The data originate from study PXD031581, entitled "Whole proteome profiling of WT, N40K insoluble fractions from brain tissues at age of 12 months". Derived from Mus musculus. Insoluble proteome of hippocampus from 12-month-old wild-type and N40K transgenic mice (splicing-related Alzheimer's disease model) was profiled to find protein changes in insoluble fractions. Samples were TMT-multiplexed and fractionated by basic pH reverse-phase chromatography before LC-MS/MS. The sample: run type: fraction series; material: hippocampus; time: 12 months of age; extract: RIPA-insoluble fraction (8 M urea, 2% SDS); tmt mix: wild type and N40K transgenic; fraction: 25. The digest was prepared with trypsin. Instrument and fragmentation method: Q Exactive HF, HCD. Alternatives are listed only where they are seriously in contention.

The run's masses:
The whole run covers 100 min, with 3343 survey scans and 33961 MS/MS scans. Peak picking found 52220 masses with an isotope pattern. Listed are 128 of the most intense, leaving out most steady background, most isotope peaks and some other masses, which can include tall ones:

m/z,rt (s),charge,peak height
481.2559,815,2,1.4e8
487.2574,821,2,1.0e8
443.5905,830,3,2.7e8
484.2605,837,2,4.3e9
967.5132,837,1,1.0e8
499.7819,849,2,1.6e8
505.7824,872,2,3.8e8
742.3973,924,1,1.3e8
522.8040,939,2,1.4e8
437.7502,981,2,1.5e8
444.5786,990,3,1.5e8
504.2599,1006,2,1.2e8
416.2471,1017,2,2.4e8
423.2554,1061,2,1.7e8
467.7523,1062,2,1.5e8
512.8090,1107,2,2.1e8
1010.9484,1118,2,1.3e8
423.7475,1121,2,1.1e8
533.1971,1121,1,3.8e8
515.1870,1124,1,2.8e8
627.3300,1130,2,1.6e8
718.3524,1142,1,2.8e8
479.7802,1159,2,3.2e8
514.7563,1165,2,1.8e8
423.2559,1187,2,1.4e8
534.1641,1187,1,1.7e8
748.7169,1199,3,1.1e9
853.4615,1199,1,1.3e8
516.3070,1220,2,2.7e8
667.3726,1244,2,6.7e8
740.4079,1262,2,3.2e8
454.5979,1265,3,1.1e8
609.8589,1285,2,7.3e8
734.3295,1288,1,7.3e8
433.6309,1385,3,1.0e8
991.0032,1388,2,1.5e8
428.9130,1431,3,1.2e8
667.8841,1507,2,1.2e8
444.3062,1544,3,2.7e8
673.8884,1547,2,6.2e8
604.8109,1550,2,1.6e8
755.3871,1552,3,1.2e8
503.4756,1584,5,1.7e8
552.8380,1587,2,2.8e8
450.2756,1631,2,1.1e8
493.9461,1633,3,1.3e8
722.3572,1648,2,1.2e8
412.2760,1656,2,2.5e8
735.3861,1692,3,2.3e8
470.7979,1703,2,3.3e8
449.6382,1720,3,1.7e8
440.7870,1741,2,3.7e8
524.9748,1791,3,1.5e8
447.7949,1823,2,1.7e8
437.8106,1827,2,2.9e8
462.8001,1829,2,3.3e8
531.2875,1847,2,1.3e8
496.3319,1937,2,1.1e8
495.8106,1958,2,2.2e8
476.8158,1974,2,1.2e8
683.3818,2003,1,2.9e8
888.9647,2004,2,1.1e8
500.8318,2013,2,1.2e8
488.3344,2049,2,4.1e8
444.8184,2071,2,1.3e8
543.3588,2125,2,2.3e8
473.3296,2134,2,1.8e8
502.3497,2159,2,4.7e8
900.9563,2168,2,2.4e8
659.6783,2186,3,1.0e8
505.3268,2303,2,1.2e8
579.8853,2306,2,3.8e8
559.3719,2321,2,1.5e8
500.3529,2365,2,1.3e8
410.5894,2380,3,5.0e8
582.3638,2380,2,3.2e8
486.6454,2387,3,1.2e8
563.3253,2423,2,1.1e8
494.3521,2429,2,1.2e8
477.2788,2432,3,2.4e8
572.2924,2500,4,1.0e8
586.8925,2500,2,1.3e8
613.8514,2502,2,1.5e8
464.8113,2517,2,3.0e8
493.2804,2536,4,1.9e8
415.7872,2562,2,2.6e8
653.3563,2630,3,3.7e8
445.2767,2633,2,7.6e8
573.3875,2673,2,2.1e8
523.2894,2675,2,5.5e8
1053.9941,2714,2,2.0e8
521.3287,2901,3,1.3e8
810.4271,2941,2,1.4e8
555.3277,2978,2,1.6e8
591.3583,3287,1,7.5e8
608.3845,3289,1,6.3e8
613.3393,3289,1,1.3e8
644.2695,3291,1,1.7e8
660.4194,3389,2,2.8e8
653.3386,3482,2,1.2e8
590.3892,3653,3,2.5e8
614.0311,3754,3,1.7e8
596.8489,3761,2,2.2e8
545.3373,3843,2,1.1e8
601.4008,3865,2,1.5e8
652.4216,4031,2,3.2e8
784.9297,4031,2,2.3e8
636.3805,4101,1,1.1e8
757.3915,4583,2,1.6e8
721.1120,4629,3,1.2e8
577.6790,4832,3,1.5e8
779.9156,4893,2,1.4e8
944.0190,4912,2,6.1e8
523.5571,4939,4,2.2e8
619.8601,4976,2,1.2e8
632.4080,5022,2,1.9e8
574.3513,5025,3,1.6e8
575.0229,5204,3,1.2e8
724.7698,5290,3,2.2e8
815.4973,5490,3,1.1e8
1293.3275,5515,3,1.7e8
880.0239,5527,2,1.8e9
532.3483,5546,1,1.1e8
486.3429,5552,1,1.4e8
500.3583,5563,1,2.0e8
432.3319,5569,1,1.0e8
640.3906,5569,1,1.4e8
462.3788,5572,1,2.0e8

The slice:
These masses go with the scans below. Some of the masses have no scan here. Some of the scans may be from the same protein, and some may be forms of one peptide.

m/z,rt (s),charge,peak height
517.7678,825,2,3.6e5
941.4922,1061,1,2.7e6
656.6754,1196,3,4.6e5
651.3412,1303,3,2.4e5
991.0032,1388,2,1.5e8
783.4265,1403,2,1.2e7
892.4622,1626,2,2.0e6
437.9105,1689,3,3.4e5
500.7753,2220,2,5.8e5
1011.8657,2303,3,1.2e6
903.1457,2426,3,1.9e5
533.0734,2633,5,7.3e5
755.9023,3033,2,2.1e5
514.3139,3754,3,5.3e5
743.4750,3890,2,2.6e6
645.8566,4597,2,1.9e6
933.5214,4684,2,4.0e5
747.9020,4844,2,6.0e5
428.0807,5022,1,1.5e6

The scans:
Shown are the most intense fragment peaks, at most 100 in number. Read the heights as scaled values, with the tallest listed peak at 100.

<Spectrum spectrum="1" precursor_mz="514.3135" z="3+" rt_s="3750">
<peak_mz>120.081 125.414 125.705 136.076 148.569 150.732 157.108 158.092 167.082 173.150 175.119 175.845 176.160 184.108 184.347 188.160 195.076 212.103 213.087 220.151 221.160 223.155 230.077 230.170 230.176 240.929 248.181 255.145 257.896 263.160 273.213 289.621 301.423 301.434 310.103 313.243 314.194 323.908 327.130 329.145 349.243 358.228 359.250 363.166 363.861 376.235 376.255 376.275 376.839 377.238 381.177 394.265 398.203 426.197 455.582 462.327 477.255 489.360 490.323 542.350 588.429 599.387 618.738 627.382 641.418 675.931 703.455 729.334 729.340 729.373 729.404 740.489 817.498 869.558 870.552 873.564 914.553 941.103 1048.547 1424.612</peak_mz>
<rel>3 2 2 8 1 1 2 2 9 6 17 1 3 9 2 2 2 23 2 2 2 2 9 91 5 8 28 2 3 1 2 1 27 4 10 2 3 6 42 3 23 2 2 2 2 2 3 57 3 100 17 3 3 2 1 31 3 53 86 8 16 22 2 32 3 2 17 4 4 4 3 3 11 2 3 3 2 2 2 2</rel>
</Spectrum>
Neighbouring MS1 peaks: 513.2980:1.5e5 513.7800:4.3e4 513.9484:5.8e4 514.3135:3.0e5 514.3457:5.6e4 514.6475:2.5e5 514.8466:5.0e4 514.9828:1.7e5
Match: (tmt)-FIHPNDVLK(tmt) - 99%
Labelled peaks:
y1	376.275
y2	489.360
y3	588.429
y4	703.455
y5	817.498
y6	914.553
b1	377.238
b2	490.323
b3	627.382
b3 2+	314.194
b6 2+	477.255
y1-NH3	359.250
a1	349.243
a2	462.327
a3	599.387
int. PN-CO	184.108
int. PN	212.103
int. ND	230.077
int. PND	327.130
int. NDV	329.145
int. PNDV	426.197
F immonium	120.081
tag ion	230.170

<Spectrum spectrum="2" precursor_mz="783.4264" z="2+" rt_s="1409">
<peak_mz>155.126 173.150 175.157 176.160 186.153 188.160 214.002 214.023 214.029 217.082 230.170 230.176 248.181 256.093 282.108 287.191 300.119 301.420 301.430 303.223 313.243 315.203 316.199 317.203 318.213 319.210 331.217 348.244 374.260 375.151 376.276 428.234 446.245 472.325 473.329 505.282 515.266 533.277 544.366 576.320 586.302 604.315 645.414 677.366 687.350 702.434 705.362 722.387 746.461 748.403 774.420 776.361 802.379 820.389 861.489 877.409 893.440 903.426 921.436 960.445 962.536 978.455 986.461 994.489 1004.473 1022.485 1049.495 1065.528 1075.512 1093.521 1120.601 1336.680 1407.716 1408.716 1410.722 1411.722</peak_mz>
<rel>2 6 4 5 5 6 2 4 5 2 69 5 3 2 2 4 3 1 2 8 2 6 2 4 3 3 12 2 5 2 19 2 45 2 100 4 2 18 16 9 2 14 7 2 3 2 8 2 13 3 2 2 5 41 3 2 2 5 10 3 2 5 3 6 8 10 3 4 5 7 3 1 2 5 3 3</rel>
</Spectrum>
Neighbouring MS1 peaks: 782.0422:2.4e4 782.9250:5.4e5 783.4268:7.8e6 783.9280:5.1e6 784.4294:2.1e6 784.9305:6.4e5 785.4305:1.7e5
Match: (tmt)-TDSATDTTAPK(tmt) - 99%
Labelled peaks:
y1	376.276
y2	473.329
y3	544.366
y4	645.414
y5	746.461
y6	861.489
y7	962.536
y9	1120.601
b1	331.217
b2	446.245
b3	533.277
b4	604.315
b5	705.362
b6	820.389
b7	921.436
b8	1022.485
b9	1093.521
b2-H2O	428.234
b3-H2O	515.266
b4-H2O	586.302
b5-H2O	687.350
b6-H2O	802.379
b7-H2O	903.426
b8-H2O	1004.473
b9-H2O	1075.512
a1	303.223
a3	505.282
a4	576.320
a5	677.366
a7	893.440
a8	994.489
a9	1065.528
p-H2O 2+	774.420
int. TD	217.082
int. DSAT	375.151
tag ion	230.170

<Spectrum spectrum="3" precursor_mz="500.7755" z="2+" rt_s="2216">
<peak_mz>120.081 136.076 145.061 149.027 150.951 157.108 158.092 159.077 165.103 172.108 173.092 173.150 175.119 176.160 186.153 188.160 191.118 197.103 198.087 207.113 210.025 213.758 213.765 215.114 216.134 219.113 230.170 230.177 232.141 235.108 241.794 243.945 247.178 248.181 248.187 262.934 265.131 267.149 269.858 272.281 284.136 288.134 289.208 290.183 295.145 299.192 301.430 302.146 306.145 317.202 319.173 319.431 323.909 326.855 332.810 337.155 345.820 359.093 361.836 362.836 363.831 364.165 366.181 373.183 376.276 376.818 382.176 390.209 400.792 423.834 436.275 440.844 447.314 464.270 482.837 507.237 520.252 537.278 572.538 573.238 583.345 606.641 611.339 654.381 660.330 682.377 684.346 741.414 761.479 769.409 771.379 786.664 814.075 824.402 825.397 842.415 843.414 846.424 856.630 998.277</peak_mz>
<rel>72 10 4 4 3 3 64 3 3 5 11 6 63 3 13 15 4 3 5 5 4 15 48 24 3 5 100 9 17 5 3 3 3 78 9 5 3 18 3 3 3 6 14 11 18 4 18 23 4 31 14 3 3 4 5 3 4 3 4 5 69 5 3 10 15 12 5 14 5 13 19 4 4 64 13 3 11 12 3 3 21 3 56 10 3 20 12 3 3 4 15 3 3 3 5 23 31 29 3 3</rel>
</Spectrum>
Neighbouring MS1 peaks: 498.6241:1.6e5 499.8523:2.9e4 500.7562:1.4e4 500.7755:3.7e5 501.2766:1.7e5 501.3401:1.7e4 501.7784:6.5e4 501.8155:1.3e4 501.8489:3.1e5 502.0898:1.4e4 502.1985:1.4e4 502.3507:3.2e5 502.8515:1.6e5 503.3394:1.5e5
Match: (tmt)-SFFASGR - 99%
Labelled peaks:
y1	175.119
y2	232.141
y3	319.173
y4	390.209
y5	537.278
y6	684.346
b1	317.202
b2	464.270
b3	611.339
b4	682.377
b5	769.409
y1-H2O	157.108
y1-NH3	158.092
y2-NH3	215.114
y3-NH3	302.146
y4-NH3	373.183
y5-NH3	520.252
a1	289.208
a2	436.275
a3	583.345
a4	654.381
a5	741.414
int. SG	145.061
int. AS	159.077
int. FA-CO	191.118
int. FA	219.113
int. FF-CO	267.149
int. FAS-H2O	288.134
int. FF	295.145
int. FAS	306.145
int. FFA	366.181
F immonium	120.081
tag ion	230.170

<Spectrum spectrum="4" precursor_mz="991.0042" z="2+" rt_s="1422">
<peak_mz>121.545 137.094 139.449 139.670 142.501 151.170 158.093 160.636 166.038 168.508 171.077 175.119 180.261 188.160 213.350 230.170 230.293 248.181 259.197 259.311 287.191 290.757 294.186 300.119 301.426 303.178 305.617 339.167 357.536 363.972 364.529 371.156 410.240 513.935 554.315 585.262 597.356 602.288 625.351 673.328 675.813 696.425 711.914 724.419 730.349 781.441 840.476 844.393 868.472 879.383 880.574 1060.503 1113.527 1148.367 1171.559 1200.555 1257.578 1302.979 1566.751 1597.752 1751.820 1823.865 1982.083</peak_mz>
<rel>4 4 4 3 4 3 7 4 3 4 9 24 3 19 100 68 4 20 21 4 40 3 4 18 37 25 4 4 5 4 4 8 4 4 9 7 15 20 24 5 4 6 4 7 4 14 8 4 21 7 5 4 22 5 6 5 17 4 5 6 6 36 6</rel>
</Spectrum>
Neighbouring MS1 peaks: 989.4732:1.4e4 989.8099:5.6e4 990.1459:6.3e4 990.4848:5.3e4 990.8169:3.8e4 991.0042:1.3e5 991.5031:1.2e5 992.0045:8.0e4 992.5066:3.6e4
Match: (tmt)-GPP(ox)GAVGSP(ox)GVNGAP(ox)GEAGR - 75%
Labelled peaks:
y1	175.119
y3	303.178
y6	602.288
y7	673.328
y8	730.349
y9	844.393
y12	1113.527
y13	1200.555
y14	1257.578
y18	1597.752
b1	287.191
b4	554.315
b5	625.351
b6	724.419
b7	781.441
b8	868.472
y1-NH3	158.093
y6-NH3	585.262
a1	259.197
a5	597.356
a6	696.425
a8	840.476
int. P(ox)GE	300.119
int. PP(ox)GA	339.167
int. AP(ox)GE	371.156
tag ion	230.170

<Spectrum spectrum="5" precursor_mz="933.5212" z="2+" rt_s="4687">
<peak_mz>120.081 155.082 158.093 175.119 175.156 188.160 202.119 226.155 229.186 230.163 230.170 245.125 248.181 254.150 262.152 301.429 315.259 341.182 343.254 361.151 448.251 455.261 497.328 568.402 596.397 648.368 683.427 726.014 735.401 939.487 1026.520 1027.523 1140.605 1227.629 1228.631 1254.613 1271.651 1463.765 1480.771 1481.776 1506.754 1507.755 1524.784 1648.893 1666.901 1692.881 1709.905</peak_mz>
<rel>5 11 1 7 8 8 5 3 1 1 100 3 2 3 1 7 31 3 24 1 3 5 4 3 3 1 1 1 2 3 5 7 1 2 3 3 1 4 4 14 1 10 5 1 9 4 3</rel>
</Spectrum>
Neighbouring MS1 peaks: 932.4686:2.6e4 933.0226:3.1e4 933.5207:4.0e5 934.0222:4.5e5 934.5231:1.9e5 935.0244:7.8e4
Match: (tmt)-LPGVSRSGFSSISVSR selected as M+1 - 90%
Labelled peaks:
y1	175.119
y2	262.152
y4	448.251
y6	648.368
y7	735.401
y9	939.487
y10	1026.520
b1	343.254
b3	497.328
b4	596.397
b5	683.427
y1-NH3	158.093
y2-NH3	245.125
a1	315.259
a4	568.402
int. PGV	254.150
int. PGVS	341.182
F immonium	120.081
tag ion	230.170
y10 iso1	1027.523

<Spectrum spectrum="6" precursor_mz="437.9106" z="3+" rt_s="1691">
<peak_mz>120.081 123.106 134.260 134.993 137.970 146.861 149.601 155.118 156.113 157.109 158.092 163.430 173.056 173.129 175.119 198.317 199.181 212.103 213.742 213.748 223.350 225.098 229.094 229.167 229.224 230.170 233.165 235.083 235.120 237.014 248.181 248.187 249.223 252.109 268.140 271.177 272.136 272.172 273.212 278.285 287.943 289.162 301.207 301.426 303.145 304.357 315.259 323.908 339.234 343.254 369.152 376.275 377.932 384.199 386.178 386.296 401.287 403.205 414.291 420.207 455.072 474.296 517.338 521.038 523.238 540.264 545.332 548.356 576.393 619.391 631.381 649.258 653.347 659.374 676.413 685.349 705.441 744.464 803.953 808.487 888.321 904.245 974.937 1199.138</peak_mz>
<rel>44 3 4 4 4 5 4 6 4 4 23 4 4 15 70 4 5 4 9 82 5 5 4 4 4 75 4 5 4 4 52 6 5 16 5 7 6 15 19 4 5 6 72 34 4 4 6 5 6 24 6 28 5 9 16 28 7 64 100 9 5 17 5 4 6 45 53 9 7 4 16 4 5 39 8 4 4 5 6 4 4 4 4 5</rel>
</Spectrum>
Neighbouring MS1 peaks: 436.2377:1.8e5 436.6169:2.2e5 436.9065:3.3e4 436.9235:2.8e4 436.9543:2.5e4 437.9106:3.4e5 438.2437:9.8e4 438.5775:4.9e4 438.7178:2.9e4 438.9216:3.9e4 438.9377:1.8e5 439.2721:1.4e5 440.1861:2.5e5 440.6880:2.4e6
Match: (tmt)-ALMNLHNNR - 99%
Labelled peaks:
y1	175.119
y2	289.162
y3	403.205
y4	540.264
y5	653.347
y6 2+	384.199
b1	301.207
b2	414.291
b3	545.332
b4	659.374
y1-H2O	157.109
y1-NH3	158.092
y2-NH3	272.136
y3-NH3	386.178
y4-NH3	523.238
a1	273.212
a2	386.296
a3	517.338
a4	631.381
int. NN	229.094
int. HN	252.109
tag ion	230.170

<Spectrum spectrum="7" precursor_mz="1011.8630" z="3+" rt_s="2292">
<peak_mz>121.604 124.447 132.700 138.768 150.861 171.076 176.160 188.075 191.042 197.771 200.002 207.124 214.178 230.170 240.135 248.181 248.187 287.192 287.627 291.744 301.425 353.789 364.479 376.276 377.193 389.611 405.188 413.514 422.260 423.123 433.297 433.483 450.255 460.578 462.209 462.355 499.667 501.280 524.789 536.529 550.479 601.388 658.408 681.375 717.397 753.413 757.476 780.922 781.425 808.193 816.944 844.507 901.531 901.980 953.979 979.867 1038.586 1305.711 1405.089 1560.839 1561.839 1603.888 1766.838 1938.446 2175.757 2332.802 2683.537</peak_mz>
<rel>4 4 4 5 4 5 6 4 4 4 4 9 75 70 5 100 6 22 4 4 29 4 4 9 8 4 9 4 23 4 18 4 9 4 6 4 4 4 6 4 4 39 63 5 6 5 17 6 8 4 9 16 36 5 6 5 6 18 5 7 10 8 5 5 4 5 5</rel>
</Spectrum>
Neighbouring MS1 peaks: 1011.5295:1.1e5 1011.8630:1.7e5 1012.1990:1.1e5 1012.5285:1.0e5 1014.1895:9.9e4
Match: (tmt)-GERGYPGSIGPTGAAGAP(ox)GPHGSVGPAGK(tmt) - 35%
Labelled peaks:
y1	376.276
y2	433.297
y4	601.388
y5	658.408
y6	757.476
y7	844.507
y8	901.531
y9	1038.586
y12	1305.711
b1	287.192
int. RGY	377.193
int. P(ox)GPH	405.188
int. P(ox)GPHG	462.209
tag ion	230.170

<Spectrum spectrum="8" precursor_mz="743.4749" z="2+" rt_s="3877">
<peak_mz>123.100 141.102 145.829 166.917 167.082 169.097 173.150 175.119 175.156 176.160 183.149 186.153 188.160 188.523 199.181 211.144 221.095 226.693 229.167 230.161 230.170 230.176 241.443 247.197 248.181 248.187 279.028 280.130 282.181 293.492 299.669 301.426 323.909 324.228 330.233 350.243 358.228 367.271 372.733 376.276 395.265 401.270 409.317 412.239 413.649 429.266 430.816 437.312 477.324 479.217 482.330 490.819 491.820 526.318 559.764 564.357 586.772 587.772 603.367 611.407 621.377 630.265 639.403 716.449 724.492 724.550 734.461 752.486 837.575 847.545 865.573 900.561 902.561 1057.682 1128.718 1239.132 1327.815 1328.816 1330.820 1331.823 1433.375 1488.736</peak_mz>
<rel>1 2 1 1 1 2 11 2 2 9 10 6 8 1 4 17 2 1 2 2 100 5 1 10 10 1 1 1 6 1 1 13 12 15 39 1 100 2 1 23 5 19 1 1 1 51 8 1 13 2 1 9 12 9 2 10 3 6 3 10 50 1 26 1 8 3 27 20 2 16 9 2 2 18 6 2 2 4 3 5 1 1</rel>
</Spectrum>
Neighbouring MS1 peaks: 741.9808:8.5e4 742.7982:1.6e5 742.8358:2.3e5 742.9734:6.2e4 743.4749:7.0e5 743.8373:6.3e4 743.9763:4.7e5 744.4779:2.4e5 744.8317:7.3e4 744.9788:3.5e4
Match: (tmt)-QAPLLIGSTK(tmt) - 99%
Labelled peaks:
y1	376.276
y2	477.324
y3	564.357
y4	621.377
y5	734.461
y6	847.545
y8	1057.682
y9	1128.718
b1	358.228
b2	429.266
b3	526.318
b4	639.403
b5	752.486
b6	865.573
y4-H2O	603.367
y5-H2O	716.449
b2-NH3	412.239
a1	330.233
a2	401.270
a4	611.407
a5	724.492
a6	837.575
int. AP-CO	141.102
int. AP	169.097
int. PL-CO	183.149
int. PL	211.144
int. APL	282.181
int. PLL	324.228
int. APLL	395.265
int. PLLI	437.312
tag ion	230.170

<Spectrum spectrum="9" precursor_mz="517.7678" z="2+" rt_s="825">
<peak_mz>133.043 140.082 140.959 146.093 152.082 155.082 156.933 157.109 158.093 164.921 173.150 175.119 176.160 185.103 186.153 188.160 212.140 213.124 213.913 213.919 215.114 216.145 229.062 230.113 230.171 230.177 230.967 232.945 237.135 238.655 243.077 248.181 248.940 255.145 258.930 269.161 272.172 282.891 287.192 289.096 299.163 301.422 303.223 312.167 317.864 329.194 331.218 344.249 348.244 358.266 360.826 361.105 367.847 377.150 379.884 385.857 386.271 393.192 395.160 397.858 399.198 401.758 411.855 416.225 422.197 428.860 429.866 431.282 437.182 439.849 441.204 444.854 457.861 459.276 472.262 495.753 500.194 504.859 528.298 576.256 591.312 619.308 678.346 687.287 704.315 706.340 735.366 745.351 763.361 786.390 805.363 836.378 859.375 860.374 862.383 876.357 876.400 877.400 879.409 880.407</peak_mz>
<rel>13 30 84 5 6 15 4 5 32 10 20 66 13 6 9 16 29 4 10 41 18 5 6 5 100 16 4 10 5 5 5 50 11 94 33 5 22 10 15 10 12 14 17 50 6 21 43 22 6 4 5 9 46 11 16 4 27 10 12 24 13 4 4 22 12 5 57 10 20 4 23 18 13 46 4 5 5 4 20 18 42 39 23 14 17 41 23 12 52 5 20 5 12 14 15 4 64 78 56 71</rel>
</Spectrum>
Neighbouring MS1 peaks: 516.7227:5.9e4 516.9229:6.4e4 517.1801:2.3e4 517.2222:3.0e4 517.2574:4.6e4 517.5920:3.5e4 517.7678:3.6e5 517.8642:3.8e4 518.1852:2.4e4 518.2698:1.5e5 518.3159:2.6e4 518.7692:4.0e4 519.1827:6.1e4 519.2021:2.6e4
Match: (tmt)-TQC(cam)SGPR - 99%
Labelled peaks:
y1	175.119
y2	272.172
y3	329.194
y4	416.225
y5	576.256
y6	704.315
b1	331.218
b2	459.276
b3	619.308
b4	706.340
b5	763.361
y1-H2O	157.109
y1-NH3	158.093
y2-NH3	255.145
y3-NH3	312.167
y4-NH3	399.198
y6-NH3	687.287
b5-H2O	745.351
a1	303.223
a2	431.282
a3	591.312
a4	678.346
a5	735.366
C(cam) immonium	133.043
tag ion	230.171

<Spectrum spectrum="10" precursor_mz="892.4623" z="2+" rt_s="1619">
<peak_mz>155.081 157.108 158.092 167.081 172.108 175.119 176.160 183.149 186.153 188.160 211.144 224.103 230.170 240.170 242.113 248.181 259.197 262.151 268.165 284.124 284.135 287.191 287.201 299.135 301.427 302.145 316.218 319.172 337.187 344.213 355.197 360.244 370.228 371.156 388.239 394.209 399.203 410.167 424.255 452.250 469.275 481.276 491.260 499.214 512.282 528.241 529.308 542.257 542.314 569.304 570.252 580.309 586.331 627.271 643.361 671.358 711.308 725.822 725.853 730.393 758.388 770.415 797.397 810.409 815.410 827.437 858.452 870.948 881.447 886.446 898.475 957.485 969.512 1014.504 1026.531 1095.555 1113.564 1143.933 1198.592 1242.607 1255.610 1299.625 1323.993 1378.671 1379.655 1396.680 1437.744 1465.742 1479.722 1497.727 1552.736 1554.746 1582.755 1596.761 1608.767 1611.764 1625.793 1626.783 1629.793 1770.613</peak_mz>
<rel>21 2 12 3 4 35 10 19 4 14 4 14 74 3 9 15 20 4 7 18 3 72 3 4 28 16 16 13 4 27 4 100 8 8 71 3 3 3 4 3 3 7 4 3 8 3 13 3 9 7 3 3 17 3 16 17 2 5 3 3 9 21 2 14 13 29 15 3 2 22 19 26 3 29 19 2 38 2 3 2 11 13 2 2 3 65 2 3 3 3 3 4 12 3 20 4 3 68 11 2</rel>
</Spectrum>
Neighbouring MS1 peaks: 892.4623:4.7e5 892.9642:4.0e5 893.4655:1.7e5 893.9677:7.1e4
Match: (tmt)-GTPGESGAAGPSGPIGSR - 99%
Labelled peaks:
y1	175.119
y2	262.151
y3	319.172
y5	529.308
y6	586.331
y8	770.415
y9	827.437
y10	898.475
y11	969.512
y12	1026.531
y13	1113.564
y14	1242.607
y15	1299.625
y16	1396.680
y17	1497.727
b1	287.191
b2	388.239
b4	542.314
b5	671.358
b6	758.388
b7	815.410
b8	886.446
b9	957.485
b10	1014.504
b12	1198.592
b13	1255.610
b15	1465.742
y1-H2O	157.108
y1-NH3	158.092
y3-NH3	302.145
y5-NH3	512.282
y6-NH3	569.304
y9-NH3	810.409
y10-NH3	881.447
y13-H2O	1095.555
y16-H2O	1378.671
y16-NH3	1379.655
y17-H2O	1479.722
b2-H2O	370.228
b7-H2O	797.397
a1	259.197
a2	360.244
a5	643.361
a6	730.393
a8	858.452
a15	1437.744
int. PG	155.081
int. PI-CO	183.149
int. PI	211.144
int. GPS-H2O	224.103
int. GPS	242.113
int. GPI	268.165
int. PGE	284.124
int. GPSG	299.135
int. SGPI	355.197
int. PGES	371.156
int. PSGPI	452.250
int. PGESGA	499.214
tag ion	230.170

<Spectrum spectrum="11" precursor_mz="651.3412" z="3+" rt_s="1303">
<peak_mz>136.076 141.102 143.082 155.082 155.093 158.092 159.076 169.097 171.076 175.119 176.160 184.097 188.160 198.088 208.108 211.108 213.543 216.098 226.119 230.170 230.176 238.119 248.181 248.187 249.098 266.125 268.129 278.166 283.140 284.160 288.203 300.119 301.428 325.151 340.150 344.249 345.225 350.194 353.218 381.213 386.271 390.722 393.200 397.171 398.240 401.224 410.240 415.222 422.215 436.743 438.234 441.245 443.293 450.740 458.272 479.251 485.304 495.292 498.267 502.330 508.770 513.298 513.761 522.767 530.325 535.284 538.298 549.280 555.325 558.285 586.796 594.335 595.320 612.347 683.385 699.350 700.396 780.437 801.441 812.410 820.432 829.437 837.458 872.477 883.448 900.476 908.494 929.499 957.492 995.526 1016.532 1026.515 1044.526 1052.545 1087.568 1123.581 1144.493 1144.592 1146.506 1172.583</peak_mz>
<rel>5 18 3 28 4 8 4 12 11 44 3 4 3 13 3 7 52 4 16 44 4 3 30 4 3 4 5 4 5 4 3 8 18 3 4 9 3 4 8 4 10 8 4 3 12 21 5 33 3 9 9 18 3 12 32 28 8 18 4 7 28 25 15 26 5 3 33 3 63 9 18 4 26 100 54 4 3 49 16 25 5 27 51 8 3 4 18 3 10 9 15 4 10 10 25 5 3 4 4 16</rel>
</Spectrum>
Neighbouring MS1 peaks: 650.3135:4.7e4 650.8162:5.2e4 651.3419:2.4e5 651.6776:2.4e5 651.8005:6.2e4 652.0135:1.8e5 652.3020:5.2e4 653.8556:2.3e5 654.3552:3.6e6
Match: (tmt)-RGSP(ox)GEAGSAGPAGPP(ox)GLR - 75%
Labelled peaks:
y1	175.119
y2	288.203
y3	345.225
y4	458.272
y5	555.325
y5 2+	278.166
y6	612.347
y7	683.385
y8	780.437
y8 2+	390.722
y9	837.458
y10	908.494
y11	995.526
y11 2+	498.267
y12	1052.545
y13	1123.581
b1	386.271
b2	443.293
b3	530.325
b5	700.396
b6	829.437
b6 2+	415.222
b7	900.476
b7 2+	450.740
b8	957.492
b8 2+	479.251
b9	1044.526
b9 2+	522.767
b10 2+	558.285
b11	1172.583
b11 2+	586.796
b14 2+	699.350
y1-NH3	158.092
y4-NH3	441.245
y5-NH3	538.298
y6-NH3	595.320
y9-NH3	820.432
b3-NH3	513.298
b6-NH3	812.410
b7-NH3	883.448
b9-H2O	1026.515
b9-H2O 2+	513.761
b10-H2O 2+	549.280
a3	502.330
a6	801.441
a7	872.477
a8	929.499
a9	1016.532
a11	1144.592
int. PA-CO	141.102
int. P(ox)G-CO	143.082
int. GP	155.082
int. SA	159.076
int. PA	169.097
int. P(ox)G	171.076
int. AGS-H2O	198.088
int. PP(ox)	211.108
int. AGS	216.098
int. AGP	226.119
int. GPP(ox)	268.129
int. GPAG	283.140
int. P(ox)GL	284.160
int. P(ox)GE	300.119
int. GPP(ox)G	325.151
int. PP(ox)GL	381.213
tag ion	230.170

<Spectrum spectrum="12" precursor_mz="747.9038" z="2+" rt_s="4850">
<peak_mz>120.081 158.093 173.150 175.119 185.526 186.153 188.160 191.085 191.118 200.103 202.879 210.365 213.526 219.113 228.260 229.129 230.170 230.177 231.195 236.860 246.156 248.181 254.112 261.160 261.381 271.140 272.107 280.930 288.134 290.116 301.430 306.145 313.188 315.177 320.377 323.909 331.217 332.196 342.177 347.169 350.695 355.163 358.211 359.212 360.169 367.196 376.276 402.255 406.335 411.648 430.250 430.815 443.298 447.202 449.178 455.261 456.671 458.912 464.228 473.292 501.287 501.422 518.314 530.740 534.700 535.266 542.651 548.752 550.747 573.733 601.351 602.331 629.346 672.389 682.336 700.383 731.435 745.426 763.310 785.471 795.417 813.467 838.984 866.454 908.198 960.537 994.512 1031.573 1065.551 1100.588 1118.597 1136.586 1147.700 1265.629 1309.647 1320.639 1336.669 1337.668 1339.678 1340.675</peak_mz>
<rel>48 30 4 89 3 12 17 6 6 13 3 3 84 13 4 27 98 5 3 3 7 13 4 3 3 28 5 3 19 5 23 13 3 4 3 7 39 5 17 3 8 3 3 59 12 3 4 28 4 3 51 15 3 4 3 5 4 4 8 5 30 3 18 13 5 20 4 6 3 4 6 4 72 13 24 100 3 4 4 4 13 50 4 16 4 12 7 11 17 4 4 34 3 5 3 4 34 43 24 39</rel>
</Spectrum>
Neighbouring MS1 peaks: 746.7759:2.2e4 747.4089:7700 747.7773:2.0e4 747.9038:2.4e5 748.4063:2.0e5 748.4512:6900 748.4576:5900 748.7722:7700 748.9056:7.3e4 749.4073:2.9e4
Match: (tmt)-EAAQAIFASMAR - 99%
Labelled peaks:
y1	175.119
y2	246.156
y4	464.228
y5	535.266
y6	682.336
y7	795.417
y8	866.454
y9	994.512
y10	1065.551
y11	1136.586
b1	359.212
b2	430.250
b3	501.287
b4	629.346
b5	700.383
b6	813.467
b7	960.537
b8	1031.573
b9	1118.597
y1-NH3	158.093
y2-NH3	229.129
y3-NH3	360.169
y4-NH3	447.202
b9-H2O	1100.588
a1	331.217
a2	402.255
a3	473.292
a4	601.351
a5	672.389
a6	785.471
int. FA-CO	191.118
int. AQ	200.103
int. FA	219.113
int. IF	261.160
int. AAQ	271.140
int. ASM-H2O	272.107
int. FAS-H2O	288.134
int. ASM	290.116
int. FAS	306.145
int. QAI	313.188
int. AIF	332.196
int. AAQA	342.177
F immonium	120.081
tag ion	230.170

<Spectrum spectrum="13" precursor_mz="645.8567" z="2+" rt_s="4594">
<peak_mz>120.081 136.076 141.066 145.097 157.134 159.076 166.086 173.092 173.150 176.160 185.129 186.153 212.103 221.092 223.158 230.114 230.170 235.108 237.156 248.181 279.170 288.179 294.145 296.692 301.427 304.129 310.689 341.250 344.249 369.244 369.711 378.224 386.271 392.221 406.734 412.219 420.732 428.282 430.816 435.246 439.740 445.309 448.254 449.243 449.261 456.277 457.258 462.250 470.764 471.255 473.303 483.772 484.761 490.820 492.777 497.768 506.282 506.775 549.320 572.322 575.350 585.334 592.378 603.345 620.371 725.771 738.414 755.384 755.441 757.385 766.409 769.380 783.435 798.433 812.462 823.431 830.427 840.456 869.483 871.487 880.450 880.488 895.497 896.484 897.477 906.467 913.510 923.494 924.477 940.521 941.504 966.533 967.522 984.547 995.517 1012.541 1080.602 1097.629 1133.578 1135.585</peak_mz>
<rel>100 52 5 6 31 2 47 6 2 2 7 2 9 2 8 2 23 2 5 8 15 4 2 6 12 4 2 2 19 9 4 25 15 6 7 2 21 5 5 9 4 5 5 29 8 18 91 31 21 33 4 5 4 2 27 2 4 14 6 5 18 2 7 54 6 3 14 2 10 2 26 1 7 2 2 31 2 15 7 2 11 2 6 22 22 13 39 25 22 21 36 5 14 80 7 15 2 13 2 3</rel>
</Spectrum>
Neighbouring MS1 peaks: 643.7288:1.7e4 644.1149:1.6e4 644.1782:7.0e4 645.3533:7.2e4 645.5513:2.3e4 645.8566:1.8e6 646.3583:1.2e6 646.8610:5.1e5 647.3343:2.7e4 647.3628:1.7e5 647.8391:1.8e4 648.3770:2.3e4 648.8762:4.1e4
Match: (tmt)-RSFYGTALF - 99%
Labelled peaks:
y1	166.086
y2	279.170
b1	386.271
b2	473.303
b3	620.371
b4	783.435
b4 2+	392.221
b5	840.456
b5 2+	420.732
b6	941.504
b6 2+	471.255
b7	1012.541
b7 2+	506.775
b2-NH3	456.277
b3-NH3	603.345
b4-NH3	766.409
b5-NH3	823.431
b5-NH3 2+	412.219
b6-H2O	923.494
b6-NH3	924.477
b6-H2O 2+	462.250
b7-NH3	995.517
b7-H2O 2+	497.768
a2	445.309
a3	592.378
a4	755.441
a5	812.462
a6	913.510
a7	984.547
int. GT-H2O	141.066
int. TA-CO	145.097
int. AL-CO	157.134
int. GT	159.076
int. TA	173.092
int. AL	185.129
int. GTA-H2O	212.103
int. YG	221.092
int. GTA	230.114
int. SF	235.108
F immonium	120.081
Y immonium	136.076
tag ion	230.170

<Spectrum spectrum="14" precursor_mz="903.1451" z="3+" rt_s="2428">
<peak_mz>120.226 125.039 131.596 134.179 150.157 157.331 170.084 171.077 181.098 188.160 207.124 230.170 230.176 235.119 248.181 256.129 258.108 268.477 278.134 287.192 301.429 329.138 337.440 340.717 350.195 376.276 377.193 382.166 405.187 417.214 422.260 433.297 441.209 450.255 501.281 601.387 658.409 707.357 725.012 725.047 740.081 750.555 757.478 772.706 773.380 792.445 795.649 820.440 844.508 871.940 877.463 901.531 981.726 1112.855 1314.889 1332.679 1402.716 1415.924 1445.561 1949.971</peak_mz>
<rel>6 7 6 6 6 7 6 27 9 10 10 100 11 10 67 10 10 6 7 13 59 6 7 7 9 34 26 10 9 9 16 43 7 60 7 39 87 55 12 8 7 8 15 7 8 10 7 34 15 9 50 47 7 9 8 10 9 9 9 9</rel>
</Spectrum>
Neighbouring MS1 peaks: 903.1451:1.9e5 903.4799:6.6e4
Match: (tmt)-GYP(ox)GSIGPTGAAGAP(ox)GPHGSVGPAGK(tmt) - 65%
Labelled peaks:
y1	376.276
y2	433.297
y4	601.387
y5	658.409
y6	757.478
y7	844.508
y8	901.531
b1	287.192
b2	450.255
b5	707.357
b6	820.440
b7	877.463
b14	1402.716
a2	422.260
a6	792.445
int. P(ox)G	171.077
int. PH-CO	207.124
int. PH	235.119
int. GPT	256.129
int. P(ox)GS	258.108
int. P(ox)GPH	405.187
tag ion	230.170

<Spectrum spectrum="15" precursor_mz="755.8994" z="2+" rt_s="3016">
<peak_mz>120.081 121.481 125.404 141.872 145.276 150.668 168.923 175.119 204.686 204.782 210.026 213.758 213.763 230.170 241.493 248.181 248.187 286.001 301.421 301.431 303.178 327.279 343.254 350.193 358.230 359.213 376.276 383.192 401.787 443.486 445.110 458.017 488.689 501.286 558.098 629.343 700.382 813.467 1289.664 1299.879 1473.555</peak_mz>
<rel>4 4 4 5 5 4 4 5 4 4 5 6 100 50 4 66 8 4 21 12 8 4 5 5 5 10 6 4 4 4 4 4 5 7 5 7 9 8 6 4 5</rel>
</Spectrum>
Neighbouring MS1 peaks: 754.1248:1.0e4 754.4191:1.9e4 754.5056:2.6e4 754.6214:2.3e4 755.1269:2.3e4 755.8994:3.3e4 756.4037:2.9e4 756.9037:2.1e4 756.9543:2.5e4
Against scan 12, this peptide measures about 15.99 Da heavier. Recurring here: that scan's b1, b3, b4, b5, b6 and y1.
Match: (tmt)-EAAQAIFASM(ox)AR - 90%
Labelled peaks:
y1	175.119
b1	359.213
b3	501.286
b4	629.343
b5	700.382
b6	813.467
F immonium	120.081
tag ion	230.170

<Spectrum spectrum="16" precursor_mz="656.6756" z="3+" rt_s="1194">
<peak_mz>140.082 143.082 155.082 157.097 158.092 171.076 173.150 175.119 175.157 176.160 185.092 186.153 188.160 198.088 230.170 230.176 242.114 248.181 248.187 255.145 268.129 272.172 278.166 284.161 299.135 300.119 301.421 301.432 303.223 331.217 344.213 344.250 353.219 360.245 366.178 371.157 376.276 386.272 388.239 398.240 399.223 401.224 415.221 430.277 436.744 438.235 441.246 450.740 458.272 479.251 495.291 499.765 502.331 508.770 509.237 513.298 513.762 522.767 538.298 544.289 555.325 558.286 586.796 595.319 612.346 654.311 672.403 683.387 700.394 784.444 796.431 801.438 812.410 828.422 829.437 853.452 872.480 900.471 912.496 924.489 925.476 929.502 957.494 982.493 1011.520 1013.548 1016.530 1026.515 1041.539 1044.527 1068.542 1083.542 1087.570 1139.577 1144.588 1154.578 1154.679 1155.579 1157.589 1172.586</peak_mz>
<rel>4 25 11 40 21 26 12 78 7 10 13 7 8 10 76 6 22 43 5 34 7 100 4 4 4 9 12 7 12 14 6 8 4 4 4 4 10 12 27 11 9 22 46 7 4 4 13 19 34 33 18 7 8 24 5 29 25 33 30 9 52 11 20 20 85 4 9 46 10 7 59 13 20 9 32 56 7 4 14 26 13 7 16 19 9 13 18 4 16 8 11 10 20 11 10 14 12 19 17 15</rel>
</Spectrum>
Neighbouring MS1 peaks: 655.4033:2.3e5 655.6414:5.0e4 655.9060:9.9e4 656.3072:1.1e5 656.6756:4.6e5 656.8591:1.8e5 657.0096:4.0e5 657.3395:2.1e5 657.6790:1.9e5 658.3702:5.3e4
Match: (tmt)-RGSP(ox)GEAGSAGP(ox)AGPP(ox)GLR - 70%
Labelled peaks:
y1	175.119
y4	458.272
y5	555.325
y5 2+	278.166
y6	612.346
y7	683.387
y8	796.431
y9	853.452
y10	924.489
y11	1011.520
y12	1068.542
y13	1139.577
b1	386.272
b5	700.394
b6	829.437
b6 2+	415.221
b7	900.471
b7 2+	450.740
b8	957.494
b8 2+	479.251
b9	1044.527
b9 2+	522.767
b10 2+	558.286
b11	1172.586
b11 2+	586.796
y1-NH3	158.092
y4-NH3	441.246
y5-NH3	538.298
y6-NH3	595.319
b3-NH3	513.298
b9-H2O	1026.515
b9-H2O 2+	513.762
b11-H2O	1154.578
a3	502.331
a5	672.403
a6	801.438
a7	872.480
a8	929.502
a9	1016.530
a11	1144.588
int. P(ox)G-CO	143.082
int. GP	155.082
int. P(ox)A-CO	157.097
int. P(ox)G	171.076
int. P(ox)A	185.092
int. AGP(ox)	242.114
int. GPP(ox)	268.129
int. P(ox)GL	284.161
int. GP(ox)AG	299.135
int. P(ox)GE	300.119
int. P(ox)GEA	371.157
int. P(ox)AGPP(ox)G	509.237
tag ion	230.170
b11-H2O iso1	1155.579

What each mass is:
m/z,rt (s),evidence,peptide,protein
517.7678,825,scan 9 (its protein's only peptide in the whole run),(tmt)-TQC(cam)SGPR,Dpp9 (rests on one peptide)
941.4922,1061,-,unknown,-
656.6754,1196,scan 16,(tmt)-RGSP(ox)GEAGSAGP(ox)AGPP(ox)GLR (uncertain),"Col1a2, if the peptide is right"
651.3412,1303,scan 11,(tmt)-RGSP(ox)GEAGSAGPAGPP(ox)GLR (uncertain),"Col1a2, if the peptide is right"
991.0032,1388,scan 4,(tmt)-GPP(ox)GAVGSP(ox)GVNGAP(ox)GEAGR (uncertain),"Col1a2, if the peptide is right"
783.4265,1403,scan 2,(tmt)-TDSATDTTAPK(tmt),Fasn
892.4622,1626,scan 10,(tmt)-GTPGESGAAGPSGPIGSR,Col1a2
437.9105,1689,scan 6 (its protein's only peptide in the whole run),(tmt)-ALMNLHNNR,Wnt2 (or a close relative) (rests on one peptide)
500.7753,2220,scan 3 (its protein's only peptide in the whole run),(tmt)-SFFASGR,Slc25a15 (rests on one peptide)
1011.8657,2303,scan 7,(tmt)-GERGYPGSIGPTGAAGAP(ox)GPHGSVGPAGK(tmt) (only a guess),"Col1a2, if the peptide is right"
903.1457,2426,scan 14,(tmt)-GYP(ox)GSIGPTGAAGAP(ox)GPHGSVGPAGK(tmt) (uncertain),"Col1a2, if the peptide is right"
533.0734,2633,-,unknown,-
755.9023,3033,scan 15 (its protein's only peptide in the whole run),(tmt)-EAAQAIFASM(ox)AR,Vangl2 (rests on one peptide)
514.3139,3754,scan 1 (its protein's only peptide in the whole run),(tmt)-FIHPNDVLK(tmt),Drc1 (rests on one peptide)
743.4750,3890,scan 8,(tmt)-QAPLLIGSTK(tmt),Fasn
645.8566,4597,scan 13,(tmt)-RSFYGTALF,Fasn
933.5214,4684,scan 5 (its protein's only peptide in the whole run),(tmt)-LPGVSRSGFSSISVSR selected as M+1,"KRT6B of Homo sapiens (or a close relative), a contaminant (rests on one peptide)"
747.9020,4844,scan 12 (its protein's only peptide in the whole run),(tmt)-EAAQAIFASMAR,Vangl2 (rests on one peptide)
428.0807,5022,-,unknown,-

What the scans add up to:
- Scans 2, 8 and 13: 3 peptides of Fatty acid synthase (Fasn, P19096). These scans cover residues 317-326, 1387-1395 and 2188-2198 of its 2504 residues.